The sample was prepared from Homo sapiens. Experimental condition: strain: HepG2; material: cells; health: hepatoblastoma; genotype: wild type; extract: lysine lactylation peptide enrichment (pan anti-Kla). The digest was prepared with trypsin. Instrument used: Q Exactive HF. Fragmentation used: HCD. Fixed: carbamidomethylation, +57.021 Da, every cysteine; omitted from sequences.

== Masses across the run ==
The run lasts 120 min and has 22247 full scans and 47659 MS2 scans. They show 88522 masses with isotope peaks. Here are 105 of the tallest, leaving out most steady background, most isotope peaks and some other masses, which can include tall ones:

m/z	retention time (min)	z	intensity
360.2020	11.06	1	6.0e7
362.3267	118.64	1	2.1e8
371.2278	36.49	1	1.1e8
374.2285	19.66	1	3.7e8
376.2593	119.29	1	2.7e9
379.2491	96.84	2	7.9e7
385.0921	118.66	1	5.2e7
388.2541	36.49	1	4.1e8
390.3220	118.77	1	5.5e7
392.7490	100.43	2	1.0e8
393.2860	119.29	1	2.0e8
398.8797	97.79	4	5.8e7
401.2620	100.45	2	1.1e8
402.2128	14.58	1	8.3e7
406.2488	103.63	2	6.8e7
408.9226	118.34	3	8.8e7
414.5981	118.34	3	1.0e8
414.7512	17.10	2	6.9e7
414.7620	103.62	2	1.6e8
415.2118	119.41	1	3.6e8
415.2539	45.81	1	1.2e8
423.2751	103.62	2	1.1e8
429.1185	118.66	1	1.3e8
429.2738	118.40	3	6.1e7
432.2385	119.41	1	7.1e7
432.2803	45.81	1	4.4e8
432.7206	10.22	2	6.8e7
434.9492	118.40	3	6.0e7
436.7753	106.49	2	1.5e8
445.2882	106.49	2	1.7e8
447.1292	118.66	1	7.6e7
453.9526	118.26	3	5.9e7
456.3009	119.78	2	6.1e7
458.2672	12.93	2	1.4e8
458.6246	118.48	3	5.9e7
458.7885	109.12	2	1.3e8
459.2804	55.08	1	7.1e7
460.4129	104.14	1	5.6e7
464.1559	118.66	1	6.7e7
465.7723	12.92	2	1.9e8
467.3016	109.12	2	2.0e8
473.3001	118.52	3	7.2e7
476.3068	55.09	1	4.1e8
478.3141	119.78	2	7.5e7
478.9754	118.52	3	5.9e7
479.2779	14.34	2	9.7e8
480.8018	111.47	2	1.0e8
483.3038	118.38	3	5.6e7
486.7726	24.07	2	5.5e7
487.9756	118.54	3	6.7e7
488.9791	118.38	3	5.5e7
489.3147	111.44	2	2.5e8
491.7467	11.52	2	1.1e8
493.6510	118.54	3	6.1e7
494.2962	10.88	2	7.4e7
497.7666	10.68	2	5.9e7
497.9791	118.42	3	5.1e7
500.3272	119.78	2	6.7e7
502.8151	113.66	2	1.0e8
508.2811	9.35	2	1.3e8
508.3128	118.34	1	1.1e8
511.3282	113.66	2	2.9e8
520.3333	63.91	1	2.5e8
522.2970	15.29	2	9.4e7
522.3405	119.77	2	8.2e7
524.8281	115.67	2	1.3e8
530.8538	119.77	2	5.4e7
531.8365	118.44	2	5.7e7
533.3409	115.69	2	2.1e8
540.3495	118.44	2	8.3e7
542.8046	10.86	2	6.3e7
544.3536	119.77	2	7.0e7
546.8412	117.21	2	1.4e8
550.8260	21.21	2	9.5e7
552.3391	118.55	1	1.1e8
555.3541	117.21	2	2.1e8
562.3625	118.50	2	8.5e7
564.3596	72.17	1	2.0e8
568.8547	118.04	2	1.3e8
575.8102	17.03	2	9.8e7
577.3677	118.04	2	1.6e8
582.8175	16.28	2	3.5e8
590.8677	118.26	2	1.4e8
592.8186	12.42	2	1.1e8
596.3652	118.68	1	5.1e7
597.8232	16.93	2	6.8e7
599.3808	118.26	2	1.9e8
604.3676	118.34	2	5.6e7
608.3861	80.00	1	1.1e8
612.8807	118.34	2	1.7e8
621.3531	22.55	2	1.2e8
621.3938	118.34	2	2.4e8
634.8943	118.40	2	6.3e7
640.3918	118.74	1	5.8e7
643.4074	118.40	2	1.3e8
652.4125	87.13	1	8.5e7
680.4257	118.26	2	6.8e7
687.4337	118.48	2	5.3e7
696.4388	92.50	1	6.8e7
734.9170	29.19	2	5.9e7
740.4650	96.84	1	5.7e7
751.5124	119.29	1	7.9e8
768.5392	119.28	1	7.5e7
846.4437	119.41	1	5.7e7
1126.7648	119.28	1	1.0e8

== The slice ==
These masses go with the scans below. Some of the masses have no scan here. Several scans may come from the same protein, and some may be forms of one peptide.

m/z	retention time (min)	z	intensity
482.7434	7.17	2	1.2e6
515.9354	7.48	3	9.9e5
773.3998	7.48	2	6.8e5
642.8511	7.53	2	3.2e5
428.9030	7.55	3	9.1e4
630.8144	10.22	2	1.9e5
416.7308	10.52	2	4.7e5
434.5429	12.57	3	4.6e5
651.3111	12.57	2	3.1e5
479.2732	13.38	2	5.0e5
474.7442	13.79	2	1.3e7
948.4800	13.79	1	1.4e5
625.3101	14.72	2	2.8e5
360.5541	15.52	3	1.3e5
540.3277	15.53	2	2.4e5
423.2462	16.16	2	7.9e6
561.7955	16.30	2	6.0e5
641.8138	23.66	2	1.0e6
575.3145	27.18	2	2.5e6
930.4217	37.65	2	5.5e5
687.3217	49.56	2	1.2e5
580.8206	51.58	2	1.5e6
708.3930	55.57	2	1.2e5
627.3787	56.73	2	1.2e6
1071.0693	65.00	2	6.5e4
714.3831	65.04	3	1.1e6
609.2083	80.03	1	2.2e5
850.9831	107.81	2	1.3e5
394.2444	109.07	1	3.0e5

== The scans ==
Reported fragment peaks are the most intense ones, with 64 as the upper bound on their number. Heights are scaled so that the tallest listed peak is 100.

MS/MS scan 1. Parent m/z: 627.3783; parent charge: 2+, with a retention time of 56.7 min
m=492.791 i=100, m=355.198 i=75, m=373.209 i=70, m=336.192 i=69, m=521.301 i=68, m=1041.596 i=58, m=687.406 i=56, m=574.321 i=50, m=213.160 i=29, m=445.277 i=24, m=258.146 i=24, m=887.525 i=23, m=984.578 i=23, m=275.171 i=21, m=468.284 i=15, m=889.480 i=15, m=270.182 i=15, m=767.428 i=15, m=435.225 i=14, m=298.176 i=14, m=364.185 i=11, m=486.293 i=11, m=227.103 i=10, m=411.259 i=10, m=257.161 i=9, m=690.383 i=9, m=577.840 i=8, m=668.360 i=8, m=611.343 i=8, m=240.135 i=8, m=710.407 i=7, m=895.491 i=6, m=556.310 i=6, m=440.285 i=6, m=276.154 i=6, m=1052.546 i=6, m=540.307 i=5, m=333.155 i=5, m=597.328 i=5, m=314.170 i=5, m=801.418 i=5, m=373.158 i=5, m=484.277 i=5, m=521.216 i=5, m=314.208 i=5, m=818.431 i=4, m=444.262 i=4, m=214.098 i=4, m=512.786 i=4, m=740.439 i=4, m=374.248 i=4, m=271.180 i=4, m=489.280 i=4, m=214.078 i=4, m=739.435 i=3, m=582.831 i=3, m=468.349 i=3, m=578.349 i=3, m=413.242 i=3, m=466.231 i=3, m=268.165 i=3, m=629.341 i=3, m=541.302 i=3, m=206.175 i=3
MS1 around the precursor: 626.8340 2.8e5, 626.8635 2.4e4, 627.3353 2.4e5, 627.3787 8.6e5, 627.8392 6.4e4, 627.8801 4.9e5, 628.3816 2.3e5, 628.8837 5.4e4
Fragment matches:
275.171 → y2 +QK
445.277 → y4 +AV
574.321 → y5 +E
687.406 → y6 +I
887.525 → y7 +K[+72.0211]
444.262 → y7(2+)
984.578 → y8 +P
492.791 → y8(2+)
1041.596 → y9 +G
521.301 → y9(2+)
577.840 → y10(2+) +L
213.160 → b2 +VL
270.182 → b3 +G
257.161 → y2-H2O
258.146 → y2-NH3
556.310 → y5-H2O
484.277 → y8-NH3(2+)
512.786 → y9-NH3(2+)
268.165 → int LGP
298.176 → int PK[+72.0211]
314.170 → int IEA
314.208 → int K[+72.0211]I
355.198 → int GPK[+72.0211]
411.259 → int PK[+72.0211]I
413.242 → int IEAV
468.284 → int LGPK[+72.0211]
540.307 → int PK[+72.0211]IE
611.343 → int PK[+72.0211]IEA
710.407 → int PK[+72.0211]IEAV
Top hit: VLGPK[+72.0211]IEAVQK
Estimated confidence: moderate

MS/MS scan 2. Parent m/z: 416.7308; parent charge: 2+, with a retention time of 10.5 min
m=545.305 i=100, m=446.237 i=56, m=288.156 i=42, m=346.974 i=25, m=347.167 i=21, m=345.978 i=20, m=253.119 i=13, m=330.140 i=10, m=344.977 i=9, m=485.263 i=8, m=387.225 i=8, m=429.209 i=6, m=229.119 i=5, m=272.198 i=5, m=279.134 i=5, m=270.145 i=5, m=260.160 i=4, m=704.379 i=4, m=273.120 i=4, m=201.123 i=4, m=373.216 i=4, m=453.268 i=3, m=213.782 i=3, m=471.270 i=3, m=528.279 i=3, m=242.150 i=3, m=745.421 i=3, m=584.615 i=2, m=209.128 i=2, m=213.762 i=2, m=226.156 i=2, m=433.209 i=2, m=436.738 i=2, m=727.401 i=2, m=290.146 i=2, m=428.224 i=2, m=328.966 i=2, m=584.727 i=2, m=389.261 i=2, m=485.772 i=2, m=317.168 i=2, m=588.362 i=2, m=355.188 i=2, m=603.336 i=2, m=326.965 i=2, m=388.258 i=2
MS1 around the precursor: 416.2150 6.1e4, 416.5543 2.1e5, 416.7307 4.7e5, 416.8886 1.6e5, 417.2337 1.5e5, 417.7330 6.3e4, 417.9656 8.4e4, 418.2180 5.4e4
Fragment matches:
290.146 → y2 +DR
347.167 → y3 +G
446.237 → y4 +V
545.305 → y5 +V
745.421 → y6 +K[+72.0211]
373.216 → y6(2+)
288.156 → b2 +SK[+72.0211]
387.225 → b3 +V
273.120 → y2-NH3
330.140 → y3-NH3
428.224 → y4-H2O
429.209 → y4-NH3
528.279 → y5-NH3
270.145 → b2-H2O
260.160 → a2
Top hit: SK[+72.0211]VVGDR
Estimated confidence: moderate

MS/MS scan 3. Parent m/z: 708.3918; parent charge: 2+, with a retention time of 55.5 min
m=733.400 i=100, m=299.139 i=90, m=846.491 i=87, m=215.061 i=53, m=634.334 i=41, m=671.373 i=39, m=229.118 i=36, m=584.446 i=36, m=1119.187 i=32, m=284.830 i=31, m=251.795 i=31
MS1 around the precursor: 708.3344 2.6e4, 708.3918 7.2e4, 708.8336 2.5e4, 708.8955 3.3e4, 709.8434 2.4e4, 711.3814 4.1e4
Fragment matches:
634.334 → y5
733.400 → y6 +V
846.491 → y7 +I
229.118 → b2 +VE
Top hit: VENNLIVDK[+72.0211]ATK
Estimated confidence: weak

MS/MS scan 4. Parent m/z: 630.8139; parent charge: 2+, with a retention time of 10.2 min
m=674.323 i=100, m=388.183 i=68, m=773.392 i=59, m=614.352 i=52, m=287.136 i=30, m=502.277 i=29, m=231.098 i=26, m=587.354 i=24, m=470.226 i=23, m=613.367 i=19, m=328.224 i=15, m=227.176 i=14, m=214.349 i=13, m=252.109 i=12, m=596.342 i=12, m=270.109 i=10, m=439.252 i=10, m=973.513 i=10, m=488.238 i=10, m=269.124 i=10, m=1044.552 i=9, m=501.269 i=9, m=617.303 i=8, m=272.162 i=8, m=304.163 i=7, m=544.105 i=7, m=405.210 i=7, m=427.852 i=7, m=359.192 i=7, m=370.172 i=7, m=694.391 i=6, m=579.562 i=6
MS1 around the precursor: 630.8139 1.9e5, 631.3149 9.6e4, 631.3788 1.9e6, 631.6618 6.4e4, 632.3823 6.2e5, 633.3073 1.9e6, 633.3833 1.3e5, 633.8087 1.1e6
Fragment matches:
502.277 → y4
617.303 → y5 +D
674.323 → y6 +G
773.392 → y7 +V
973.513 → y8 +K[+72.0211]
1044.552 → y9 +A
488.238 → b4
270.109 → b3-H2O
470.226 → b4-H2O
272.162 → int AK[+72.0211]
Top hit: ESAK[+72.0211]VGDQAQR
Estimated confidence: strong

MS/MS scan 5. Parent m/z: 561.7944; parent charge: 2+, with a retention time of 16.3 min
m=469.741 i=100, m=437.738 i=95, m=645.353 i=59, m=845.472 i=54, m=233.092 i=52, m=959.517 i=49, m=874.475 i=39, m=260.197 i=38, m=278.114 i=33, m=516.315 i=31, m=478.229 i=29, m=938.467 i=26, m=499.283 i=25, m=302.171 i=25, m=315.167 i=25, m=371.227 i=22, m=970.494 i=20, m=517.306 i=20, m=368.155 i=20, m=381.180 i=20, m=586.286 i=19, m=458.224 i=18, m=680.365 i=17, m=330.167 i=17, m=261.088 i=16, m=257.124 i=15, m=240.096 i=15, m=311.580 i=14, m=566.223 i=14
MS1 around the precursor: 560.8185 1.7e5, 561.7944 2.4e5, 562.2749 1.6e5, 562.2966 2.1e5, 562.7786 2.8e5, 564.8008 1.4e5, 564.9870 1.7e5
Fragment matches:
260.197 → y2 +LK
516.315 → y4 +QQ
645.353 → y5 +E
845.472 → y6 +K[+72.0211]
959.517 → y7 +N
278.114 → b2 +YN
478.229 → b3 +K[+72.0211]
371.227 → y3-NH3
499.283 → y4-NH3
261.088 → b2-NH3
458.224 → int K[+72.0211]EQ
586.286 → int K[+72.0211]EQQ
Top hit: YNK[+72.0211]EQQLK
Estimated confidence: strong

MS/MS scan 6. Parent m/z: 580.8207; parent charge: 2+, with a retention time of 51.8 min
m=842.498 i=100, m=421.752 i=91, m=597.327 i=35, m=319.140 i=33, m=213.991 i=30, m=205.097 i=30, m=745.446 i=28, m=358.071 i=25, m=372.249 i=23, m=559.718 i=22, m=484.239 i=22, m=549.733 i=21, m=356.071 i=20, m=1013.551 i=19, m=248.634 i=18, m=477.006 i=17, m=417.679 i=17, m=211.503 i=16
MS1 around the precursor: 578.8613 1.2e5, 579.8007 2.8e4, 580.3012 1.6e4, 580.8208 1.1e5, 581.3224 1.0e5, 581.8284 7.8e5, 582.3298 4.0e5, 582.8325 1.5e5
Fragment matches:
745.446 → y6
842.498 → y7 +P
421.752 → y7(2+)
205.097 → b2 +FG
319.140 → b3 +N
484.239 → int PGEK[+72.0211]
597.327 → int PGEK[+72.0211]L
Top hit: FGNPGEK[+72.0211]LVK
Estimated confidence: very weak

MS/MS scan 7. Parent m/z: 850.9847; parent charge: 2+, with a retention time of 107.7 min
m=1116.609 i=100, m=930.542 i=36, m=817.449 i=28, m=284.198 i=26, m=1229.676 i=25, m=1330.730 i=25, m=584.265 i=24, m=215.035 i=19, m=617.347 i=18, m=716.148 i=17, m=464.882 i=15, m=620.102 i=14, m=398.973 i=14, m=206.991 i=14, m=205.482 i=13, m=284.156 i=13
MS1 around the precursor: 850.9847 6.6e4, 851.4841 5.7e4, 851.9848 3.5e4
Fragment matches:
617.347 → y5
817.449 → y6 +K[+72.0211]
930.542 → y7 +L
1116.609 → y9 +GE
1229.676 → y10 +L
1330.730 → y11 +T
284.198 → b3 +LGL
Top hit: LGLSTLGELK[+72.0211]QNLSR
Estimated confidence: strong

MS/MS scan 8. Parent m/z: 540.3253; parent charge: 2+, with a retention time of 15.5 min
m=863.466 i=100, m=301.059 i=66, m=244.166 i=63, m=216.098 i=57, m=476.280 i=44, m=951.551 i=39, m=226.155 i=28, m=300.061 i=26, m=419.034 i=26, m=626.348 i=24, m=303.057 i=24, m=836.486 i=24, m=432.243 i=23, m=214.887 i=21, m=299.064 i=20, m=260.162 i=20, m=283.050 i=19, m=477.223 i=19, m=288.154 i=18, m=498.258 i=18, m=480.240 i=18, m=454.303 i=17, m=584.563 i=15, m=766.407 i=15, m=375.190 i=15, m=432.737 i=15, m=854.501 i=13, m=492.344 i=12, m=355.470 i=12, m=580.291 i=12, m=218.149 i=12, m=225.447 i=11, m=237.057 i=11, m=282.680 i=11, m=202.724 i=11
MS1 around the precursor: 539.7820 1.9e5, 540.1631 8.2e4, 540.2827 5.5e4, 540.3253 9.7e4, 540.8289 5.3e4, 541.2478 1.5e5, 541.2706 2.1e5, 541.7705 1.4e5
Fragment matches:
244.166 → y2 +PK
454.303 → y4 +PL
854.501 → y7 +AEK[+72.0211]
951.551 → y8 +P
476.280 → y8(2+)
226.155 → b2 +KP
626.348 → b5 +AEK[+72.0211]
836.486 → b7 +PL
498.258 → int PAEK[+72.0211]
Top hit: KPAEK[+72.0211]PLPK
Estimated confidence: strong

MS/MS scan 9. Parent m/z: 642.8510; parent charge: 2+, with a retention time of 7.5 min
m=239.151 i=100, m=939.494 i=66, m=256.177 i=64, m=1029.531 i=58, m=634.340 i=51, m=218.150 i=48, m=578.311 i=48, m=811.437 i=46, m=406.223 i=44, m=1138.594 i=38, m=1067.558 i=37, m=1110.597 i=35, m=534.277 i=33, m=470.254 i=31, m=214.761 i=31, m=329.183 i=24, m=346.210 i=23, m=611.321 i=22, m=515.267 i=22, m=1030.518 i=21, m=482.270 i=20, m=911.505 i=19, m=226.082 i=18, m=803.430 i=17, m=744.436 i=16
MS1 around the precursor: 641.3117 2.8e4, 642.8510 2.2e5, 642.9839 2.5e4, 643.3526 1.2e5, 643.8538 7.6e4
Fragment matches:
218.150 → y2 +AK
346.210 → y3 +Q
803.430 → y6 +EK[+72.0211]Q
1029.531 → y8 +PE
515.267 → y8(2+)
256.177 → b2 +VR
482.270 → b4 +PE
611.321 → b5 +E
811.437 → b6 +K[+72.0211]
406.223 → b6(2+)
939.494 → b7 +Q
470.254 → b7(2+)
1067.558 → b8 +Q
534.277 → b8(2+)
1138.594 → b9 +A
329.183 → y3-NH3
239.151 → b2-NH3
911.505 → a7
1110.597 → a9
634.340 → p-NH3(2+)
Top hit: VRPEEK[+72.0211]QQAK
Estimated confidence: strong

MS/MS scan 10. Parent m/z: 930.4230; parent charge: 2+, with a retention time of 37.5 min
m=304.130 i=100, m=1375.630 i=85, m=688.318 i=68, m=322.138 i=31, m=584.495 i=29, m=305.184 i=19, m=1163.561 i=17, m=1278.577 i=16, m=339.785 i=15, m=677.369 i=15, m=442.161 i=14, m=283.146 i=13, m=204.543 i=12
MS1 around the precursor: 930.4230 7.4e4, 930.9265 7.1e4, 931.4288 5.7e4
Fragment matches:
305.184 → y3 +TGK
1163.561 → y11
1278.577 → y12 +D
1375.630 → y13 +P
688.318 → y13(2+)
322.138 → b3 +SSF
304.130 → b3-H2O
Top hit: SSFYPDGGDQETAK[+72.0211]TGK
Estimated confidence: weak

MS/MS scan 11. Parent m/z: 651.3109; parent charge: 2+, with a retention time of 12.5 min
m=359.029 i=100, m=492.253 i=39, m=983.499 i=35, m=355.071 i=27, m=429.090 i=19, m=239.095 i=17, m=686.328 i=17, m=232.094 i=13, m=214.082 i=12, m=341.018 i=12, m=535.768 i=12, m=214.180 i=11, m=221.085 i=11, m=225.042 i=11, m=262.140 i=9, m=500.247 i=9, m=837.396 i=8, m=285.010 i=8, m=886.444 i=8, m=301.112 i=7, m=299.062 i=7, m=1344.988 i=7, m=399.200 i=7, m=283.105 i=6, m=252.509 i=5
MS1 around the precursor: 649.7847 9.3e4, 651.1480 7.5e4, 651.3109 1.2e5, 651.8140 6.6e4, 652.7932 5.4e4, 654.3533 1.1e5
Fragment matches:
262.140 → y2 +DK
399.200 → y3 +H
500.247 → y4 +T
686.328 → y5 +W
886.444 → y6 +K[+72.0211]
983.499 → y7 +P
492.253 → y7(2+)
535.768 → y8(2+) +S
232.094 → b3 +SGS
214.082 → b3-H2O
301.112 → b4-H2O
837.396 → int PK[+72.0211]WTHD
Top hit: SGSSPK[+72.0211]WTHDK
Estimated confidence: moderate

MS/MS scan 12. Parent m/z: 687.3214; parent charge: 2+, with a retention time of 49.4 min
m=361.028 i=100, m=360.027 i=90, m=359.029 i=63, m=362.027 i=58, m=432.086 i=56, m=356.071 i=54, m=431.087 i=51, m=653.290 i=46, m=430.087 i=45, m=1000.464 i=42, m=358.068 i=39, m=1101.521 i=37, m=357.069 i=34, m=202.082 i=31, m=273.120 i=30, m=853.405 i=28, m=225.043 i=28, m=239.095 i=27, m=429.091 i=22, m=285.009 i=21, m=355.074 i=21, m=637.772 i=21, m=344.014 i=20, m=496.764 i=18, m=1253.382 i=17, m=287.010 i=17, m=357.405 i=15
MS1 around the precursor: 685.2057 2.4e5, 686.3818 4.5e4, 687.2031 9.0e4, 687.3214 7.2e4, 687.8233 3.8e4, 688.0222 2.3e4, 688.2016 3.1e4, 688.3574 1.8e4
Fragment matches:
653.290 → y5
853.405 → y6 +K[+72.0211]
1101.521 → y8 +TF
202.082 → b2 +NS
273.120 → b3 +A
Top hit: NSATFK[+72.0211]SFEDR
Estimated confidence: strong

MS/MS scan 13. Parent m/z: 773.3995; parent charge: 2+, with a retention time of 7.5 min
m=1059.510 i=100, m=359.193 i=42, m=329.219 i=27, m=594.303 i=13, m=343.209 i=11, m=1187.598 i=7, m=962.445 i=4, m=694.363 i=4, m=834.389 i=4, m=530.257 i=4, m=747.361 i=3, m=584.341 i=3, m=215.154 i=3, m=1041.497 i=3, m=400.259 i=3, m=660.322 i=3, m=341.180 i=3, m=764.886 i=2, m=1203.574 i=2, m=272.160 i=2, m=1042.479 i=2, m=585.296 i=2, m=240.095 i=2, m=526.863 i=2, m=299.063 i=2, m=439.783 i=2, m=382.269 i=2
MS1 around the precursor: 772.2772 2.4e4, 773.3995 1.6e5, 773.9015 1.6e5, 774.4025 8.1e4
Fragment matches:
343.209 → y3 +PAR
660.322 → y6 +STE
747.361 → y7 +S
834.389 → y8 +S
962.445 → y9 +Q
1059.510 → y10 +P
530.257 → y10(2+)
1187.598 → y11 +K
594.303 → y11(2+)
694.363 → y12(2+) +K[+72.0211]
359.193 → b3 +SAK[+72.0211]
584.341 → b5 +KP
1203.574 → b11
1041.497 → y10-H2O
1042.479 → y10-NH3
585.296 → y11-H2O(2+)
341.180 → b3-H2O
764.886 → p-NH3(2+)
272.160 → int AK[+72.0211]
329.219 → int K[+72.0211]K
Top hit: SAK[+72.0211]KPQSSSTEPAR
Estimated confidence: strong

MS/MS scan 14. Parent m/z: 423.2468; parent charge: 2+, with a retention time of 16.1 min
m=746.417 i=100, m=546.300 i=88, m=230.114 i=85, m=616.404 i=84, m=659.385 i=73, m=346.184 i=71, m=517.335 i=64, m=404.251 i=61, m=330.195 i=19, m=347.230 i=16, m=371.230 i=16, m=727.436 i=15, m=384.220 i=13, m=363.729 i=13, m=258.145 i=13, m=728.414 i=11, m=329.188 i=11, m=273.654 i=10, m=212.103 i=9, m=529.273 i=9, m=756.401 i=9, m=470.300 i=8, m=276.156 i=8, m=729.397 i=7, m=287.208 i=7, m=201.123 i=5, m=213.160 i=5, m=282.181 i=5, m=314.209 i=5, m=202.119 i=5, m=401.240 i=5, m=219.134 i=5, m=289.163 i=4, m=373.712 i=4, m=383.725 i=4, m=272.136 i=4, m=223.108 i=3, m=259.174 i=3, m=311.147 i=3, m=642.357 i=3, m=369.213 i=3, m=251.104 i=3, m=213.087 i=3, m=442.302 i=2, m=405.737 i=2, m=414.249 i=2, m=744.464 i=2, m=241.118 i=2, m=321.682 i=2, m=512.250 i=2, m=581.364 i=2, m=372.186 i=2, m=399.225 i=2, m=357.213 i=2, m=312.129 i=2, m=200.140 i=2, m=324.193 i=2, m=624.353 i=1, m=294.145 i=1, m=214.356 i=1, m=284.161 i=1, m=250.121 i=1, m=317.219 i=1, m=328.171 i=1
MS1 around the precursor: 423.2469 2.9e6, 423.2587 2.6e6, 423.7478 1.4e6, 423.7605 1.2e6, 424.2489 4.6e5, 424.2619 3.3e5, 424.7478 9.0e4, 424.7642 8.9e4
Fragment matches:
289.163 → y2 +NR
346.184 → y3 +G
546.300 → y4 +K[+72.0211]
273.654 → y4(2+)
659.385 → y5 +L
330.195 → y5(2+)
746.417 → y6 +S
373.712 → y6(2+)
272.136 → y2-NH3
328.171 → y3-H2O
529.273 → y4-NH3
642.357 → y5-NH3
321.682 → y5-NH3(2+)
729.397 → y6-NH3
282.181 → b3-H2O
201.123 → int SL
258.145 → int K[+72.0211]G
314.209 → int LK[+72.0211]
371.230 → int LK[+72.0211]G
372.186 → int K[+72.0211]GN
401.240 → int SLK[+72.0211]
Top hit: VSLK[+72.0211]GNR
Estimated confidence: moderate

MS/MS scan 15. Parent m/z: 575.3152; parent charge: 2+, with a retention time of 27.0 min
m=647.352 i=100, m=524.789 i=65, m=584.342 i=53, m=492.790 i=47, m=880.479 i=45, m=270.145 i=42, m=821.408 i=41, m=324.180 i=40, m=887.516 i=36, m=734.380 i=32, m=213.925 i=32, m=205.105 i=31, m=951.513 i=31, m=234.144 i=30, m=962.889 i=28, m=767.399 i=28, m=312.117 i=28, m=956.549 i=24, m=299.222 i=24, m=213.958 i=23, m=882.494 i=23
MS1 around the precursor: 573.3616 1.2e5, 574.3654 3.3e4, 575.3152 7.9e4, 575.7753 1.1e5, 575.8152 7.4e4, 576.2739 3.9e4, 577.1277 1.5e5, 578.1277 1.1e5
Fragment matches:
234.144 → y2 +SK
767.399 → y6
880.479 → y7 +L
951.513 → y8 +A
524.789 → y9(2+) +P
270.145 → b3 +TPA
887.516 → y8-CH4SO
492.790 → y9-CH4SO(2+)
Top hit: TPALK[+72.0211]M[+15.9949]SVSK
Estimated confidence: moderate
Alternative assignments: TPALKM[+15.9949]SVSK[+72.0211] - very weak
The doubt is over which residue is modified.

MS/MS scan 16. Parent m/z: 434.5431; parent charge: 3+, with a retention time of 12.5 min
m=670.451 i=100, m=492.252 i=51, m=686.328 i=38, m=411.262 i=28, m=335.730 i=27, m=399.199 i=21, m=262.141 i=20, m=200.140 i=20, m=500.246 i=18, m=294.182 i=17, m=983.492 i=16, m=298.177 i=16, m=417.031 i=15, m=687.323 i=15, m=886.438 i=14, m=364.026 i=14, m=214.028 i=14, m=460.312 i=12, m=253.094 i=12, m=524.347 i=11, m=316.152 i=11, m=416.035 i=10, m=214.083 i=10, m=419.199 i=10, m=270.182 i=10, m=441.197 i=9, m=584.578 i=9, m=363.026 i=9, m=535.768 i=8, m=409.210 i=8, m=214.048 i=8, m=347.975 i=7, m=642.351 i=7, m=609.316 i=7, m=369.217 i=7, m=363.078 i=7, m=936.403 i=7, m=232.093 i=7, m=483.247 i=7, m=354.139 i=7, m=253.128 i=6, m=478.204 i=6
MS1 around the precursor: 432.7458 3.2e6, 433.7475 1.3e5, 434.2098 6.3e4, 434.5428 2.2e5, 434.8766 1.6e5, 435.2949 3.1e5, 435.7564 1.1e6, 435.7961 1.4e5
Fragment matches:
262.141 → y2 +DK
399.199 → y3 +H
500.246 → y4 +T
686.328 → y5 +W
886.438 → y6 +K[+72.0211]
983.492 → y7 +P
492.252 → y7(2+)
535.768 → y8(2+) +S
232.093 → b3 +SGS
483.247 → y7-H2O(2+)
214.083 → b3-H2O
354.139 → int THD
Top hit: SGSSPK[+72.0211]WTHDK
Estimated confidence: strong

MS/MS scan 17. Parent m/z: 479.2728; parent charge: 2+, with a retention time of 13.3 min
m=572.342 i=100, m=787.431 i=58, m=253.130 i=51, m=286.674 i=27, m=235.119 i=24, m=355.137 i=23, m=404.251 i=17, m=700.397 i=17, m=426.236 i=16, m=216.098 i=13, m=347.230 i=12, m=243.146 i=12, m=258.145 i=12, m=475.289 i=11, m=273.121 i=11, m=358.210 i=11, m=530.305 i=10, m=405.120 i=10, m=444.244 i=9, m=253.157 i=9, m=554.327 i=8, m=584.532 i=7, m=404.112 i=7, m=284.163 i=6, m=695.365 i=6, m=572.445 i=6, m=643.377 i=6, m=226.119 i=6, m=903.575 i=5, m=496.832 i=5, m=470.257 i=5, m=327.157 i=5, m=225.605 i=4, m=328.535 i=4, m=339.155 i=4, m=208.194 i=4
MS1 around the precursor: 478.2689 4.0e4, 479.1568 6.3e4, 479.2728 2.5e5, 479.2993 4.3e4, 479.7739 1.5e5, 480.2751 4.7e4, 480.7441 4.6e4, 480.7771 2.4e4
Fragment matches:
347.230 → y2 +K[+72.0211]K
404.251 → y3 +G
475.289 → y4 +A
572.342 → y5 +P
286.674 → y5(2+)
643.377 → y6 +A
700.397 → y7 +G
787.431 → y8 +S
258.145 → b3 +GIS
216.098 → int SGA
226.119 → int GAP
426.236 → int PAGK[+72.0211]
Top hit: GISGAPAGK[+72.0211]K
Estimated confidence: strong

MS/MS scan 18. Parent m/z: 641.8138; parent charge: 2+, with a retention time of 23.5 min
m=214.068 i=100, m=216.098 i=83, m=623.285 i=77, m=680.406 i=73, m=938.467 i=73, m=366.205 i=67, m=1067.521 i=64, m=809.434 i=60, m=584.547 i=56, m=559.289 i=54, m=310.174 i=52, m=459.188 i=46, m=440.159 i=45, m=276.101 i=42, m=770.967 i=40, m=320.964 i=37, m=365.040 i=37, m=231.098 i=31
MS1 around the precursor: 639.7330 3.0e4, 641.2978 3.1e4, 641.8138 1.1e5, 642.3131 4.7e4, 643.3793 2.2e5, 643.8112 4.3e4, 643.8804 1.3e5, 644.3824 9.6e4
Fragment matches:
310.174 → y2 +YK
680.406 → y5 +GLK[+72.0211]
809.434 → y6 +E
938.467 → y7 +E
1067.521 → y8 +E
216.098 → b2 +NT
Top hit: NTEEEGLK[+72.0211]YK
Estimated confidence: strong

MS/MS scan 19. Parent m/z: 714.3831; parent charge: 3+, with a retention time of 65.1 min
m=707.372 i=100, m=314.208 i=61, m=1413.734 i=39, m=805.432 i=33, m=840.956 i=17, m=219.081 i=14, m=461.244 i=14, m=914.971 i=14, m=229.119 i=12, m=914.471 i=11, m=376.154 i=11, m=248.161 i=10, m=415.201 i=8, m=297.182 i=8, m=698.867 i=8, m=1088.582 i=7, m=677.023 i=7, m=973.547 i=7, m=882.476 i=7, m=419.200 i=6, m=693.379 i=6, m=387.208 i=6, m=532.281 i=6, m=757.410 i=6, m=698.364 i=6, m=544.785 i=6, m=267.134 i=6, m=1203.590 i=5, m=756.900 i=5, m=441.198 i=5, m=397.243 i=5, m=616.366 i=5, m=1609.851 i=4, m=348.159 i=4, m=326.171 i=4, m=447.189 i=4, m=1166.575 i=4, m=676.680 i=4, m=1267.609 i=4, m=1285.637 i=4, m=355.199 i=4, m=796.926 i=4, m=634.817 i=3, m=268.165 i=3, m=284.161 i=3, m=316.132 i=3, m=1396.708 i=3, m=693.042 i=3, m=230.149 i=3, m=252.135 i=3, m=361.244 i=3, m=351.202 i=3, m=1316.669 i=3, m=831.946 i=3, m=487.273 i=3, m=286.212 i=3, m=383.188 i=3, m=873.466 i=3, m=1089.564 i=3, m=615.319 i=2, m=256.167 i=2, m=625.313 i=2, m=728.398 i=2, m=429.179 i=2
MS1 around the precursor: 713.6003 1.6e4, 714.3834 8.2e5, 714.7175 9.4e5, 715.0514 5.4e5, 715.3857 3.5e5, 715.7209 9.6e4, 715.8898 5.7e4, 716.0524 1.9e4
Fragment matches:
248.161 → y2 +TK
361.244 → y3 +L
616.366 → y6 +PAS
973.547 → y9 +SNR
487.273 → y9(2+)
1088.582 → y10 +D
544.785 → y10(2+)
1203.590 → y11 +D
1316.669 → y12 +L
1413.734 → y13 +P
707.372 → y13(2+)
756.900 → y14(2+) +V
1609.851 → y15 +P
805.432 → y15(2+)
840.956 → y16(2+) +A
914.471 → y17(2+) +M[+15.9949]
314.208 → b2 +LK[+72.0211]
461.244 → b3 +M[+15.9949]
532.281 → b4 +A
728.398 → b6 +PV
230.149 → y2-H2O
1396.708 → y13-NH3
698.364 → y13-H2O(2+)
698.867 → y13-NH3(2+)
796.926 → y15-NH3(2+)
831.946 → y16-H2O(2+)
297.182 → b2-NH3
397.243 → b3-CH4SO
286.212 → a2
219.081 → int M[+15.9949]A
229.119 → int LD
268.165 → int APV
316.132 → int M[+15.9949]AP
326.171 → int PLD
348.159 → int K[+72.0211]M[+15.9949]
415.201 → int M[+15.9949]APV
441.198 → int PLDD
914.971 → y17(2+) iso1
Top hit: LK[+72.0211]M[+15.9949]APVPLDDSNRPASLTK
Estimated confidence: strong

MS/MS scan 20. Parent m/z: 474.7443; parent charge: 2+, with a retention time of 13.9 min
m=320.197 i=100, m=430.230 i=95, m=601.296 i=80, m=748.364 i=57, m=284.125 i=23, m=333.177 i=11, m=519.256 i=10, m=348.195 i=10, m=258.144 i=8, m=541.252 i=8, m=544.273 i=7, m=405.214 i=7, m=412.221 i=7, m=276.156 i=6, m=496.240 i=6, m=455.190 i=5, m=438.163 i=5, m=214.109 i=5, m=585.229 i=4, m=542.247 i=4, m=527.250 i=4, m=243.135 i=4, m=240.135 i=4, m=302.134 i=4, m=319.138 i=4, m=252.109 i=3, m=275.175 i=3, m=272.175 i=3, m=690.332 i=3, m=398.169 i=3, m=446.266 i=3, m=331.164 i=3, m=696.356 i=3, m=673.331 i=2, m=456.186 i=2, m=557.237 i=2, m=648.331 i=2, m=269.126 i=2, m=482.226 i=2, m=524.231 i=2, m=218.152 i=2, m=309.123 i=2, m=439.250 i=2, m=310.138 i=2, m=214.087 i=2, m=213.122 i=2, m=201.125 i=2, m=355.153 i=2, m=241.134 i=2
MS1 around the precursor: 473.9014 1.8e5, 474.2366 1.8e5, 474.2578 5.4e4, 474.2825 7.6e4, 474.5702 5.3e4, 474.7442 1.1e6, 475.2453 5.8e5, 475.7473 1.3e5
Fragment matches:
276.156 → y2 +EK
333.177 → y3 +G
430.230 → y4 +P
544.273 → y5 +N
601.296 → y6 +G
748.364 → y7 +F
348.195 → b2 +K[+72.0211]F
405.214 → b3 +G
519.256 → b4 +N
673.331 → b6 +PG
258.144 → y2-H2O
412.221 → y4-H2O
527.250 → y5-NH3
331.164 → b2-NH3
320.197 → a2
269.126 → int GNP
284.125 → int PGE
319.138 → int FGN
398.169 → int NPGE
Top hit: K[+72.0211]FGNPGEK
Estimated confidence: strong

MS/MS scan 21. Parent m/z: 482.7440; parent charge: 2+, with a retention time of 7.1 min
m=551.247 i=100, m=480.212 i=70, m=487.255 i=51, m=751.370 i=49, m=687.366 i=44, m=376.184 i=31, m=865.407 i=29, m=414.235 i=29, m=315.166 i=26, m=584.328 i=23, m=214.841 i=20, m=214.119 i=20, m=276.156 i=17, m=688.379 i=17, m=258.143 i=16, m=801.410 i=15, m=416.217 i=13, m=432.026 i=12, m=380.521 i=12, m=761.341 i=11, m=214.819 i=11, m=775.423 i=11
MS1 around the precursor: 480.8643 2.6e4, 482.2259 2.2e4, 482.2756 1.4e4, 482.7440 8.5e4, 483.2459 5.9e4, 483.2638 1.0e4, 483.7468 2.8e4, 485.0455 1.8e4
Fragment matches:
276.156 → y2 +EK
480.212 → y4 +GM[+15.9949]
551.247 → y5 +A
751.370 → y6 +K[+72.0211]
376.184 → y6(2+)
865.407 → y7 +N
214.119 → b2 +VN
414.235 → b3 +K[+72.0211]
258.143 → y2-H2O
687.366 → y6-CH4SO
801.410 → y7-CH4SO
315.166 → int NK[+72.0211]
Top hit: VNK[+72.0211]AGM[+15.9949]EK
Estimated confidence: strong

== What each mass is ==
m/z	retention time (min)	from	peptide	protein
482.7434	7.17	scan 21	VNK[+72.0211]AGM[+15.9949]EK	HDGFL2
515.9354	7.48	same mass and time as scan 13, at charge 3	SAK[+72.0211]KPQSSSTEPAR	HDGFL2
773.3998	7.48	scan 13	SAK[+72.0211]KPQSSSTEPAR	HDGFL2
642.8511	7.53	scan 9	VRPEEK[+72.0211]QQAK	HDGFL2
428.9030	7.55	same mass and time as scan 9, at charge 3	VRPEEK[+72.0211]QQAK	HDGFL2
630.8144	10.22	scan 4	ESAK[+72.0211]VGDQAQR	ACTR3
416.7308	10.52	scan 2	SK[+72.0211]VVGDR (uncertain)	TPD52L2, if the peptide is right
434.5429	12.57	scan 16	SGSSPK[+72.0211]WTHDK	BCLAF1
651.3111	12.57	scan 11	SGSSPK[+72.0211]WTHDK (uncertain)	BCLAF1, if the peptide is right
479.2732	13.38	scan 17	GISGAPAGK[+72.0211]K	ERCC6
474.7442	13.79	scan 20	K[+72.0211]FGNPGEK	DDX5
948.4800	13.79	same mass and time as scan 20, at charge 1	K[+72.0211]FGNPGEK	DDX5
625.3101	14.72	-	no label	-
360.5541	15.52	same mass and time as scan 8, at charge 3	KPAEK[+72.0211]PLPK	HDGFL2
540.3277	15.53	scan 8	KPAEK[+72.0211]PLPK	HDGFL2
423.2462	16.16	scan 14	VSLK[+72.0211]GNR (uncertain)	BCLAF1, if the peptide is right
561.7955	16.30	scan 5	YNK[+72.0211]EQQLK	ERCC6
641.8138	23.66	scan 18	NTEEEGLK[+72.0211]YK	BCLAF1
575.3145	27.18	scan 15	TPALK[+72.0211]M[+15.9949]SVSK (uncertain)	HDGFL2, if the peptide is right
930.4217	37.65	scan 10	SSFYPDGGDQETAK[+72.0211]TGK (only a guess)	BCLAF1, if the peptide is right
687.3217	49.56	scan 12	NSATFK[+72.0211]SFEDR	TPD52L2
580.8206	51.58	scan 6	FGNPGEK[+72.0211]LVK (only a guess)	DDX5, if the peptide is right
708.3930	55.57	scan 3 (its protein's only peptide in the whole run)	VENNLIVDK[+72.0211]ATK (only a guess)	CDK13, if the peptide is right (rests on one peptide)
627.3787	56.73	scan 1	VLGPK[+72.0211]IEAVQK (uncertain)	HDGFL2, if the peptide is right
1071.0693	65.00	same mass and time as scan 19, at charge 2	LK[+72.0211]M[+15.9949]APVPLDDSNRPASLTK	BCLAF1
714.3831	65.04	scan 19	LK[+72.0211]M[+15.9949]APVPLDDSNRPASLTK	BCLAF1
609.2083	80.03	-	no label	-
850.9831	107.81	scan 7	LGLSTLGELK[+72.0211]QNLSR	TPD52L2
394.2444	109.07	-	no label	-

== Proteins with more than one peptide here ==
- Scans 5 and 17: 2 peptides of DNA excision repair protein ERCC-6 (ERCC6, Q03468). These scans cover residues 179-186 and 1319-1328 of its 1493 residues.
- Scans 7 and 12: 2 peptides of Tumor protein D54 (TPD52L2, O43399). These scans cover residues 81-95 and 160-170 of its 206 residues. Scan 2 may belong here too.
- Scans 8, 9, 13 and 21: 4 peptides of Hepatoma-derived growth factor-related protein 2 (HDGFL2, Q7Z4V5). These scans cover residues 278-286, 412-425, 434-443 and 561-568 of its 671 residues. Scans 1 and 15 may belong here too.
- Scans 16, 18 and 19: 3 peptides of Bcl-2-associated transcription factor 1 (BCLAF1, Q9NYF8). These scans cover residues 430-439, 549-567 and 881-891 of its 920 residues. Scans 10, 11 and 14 may belong here too.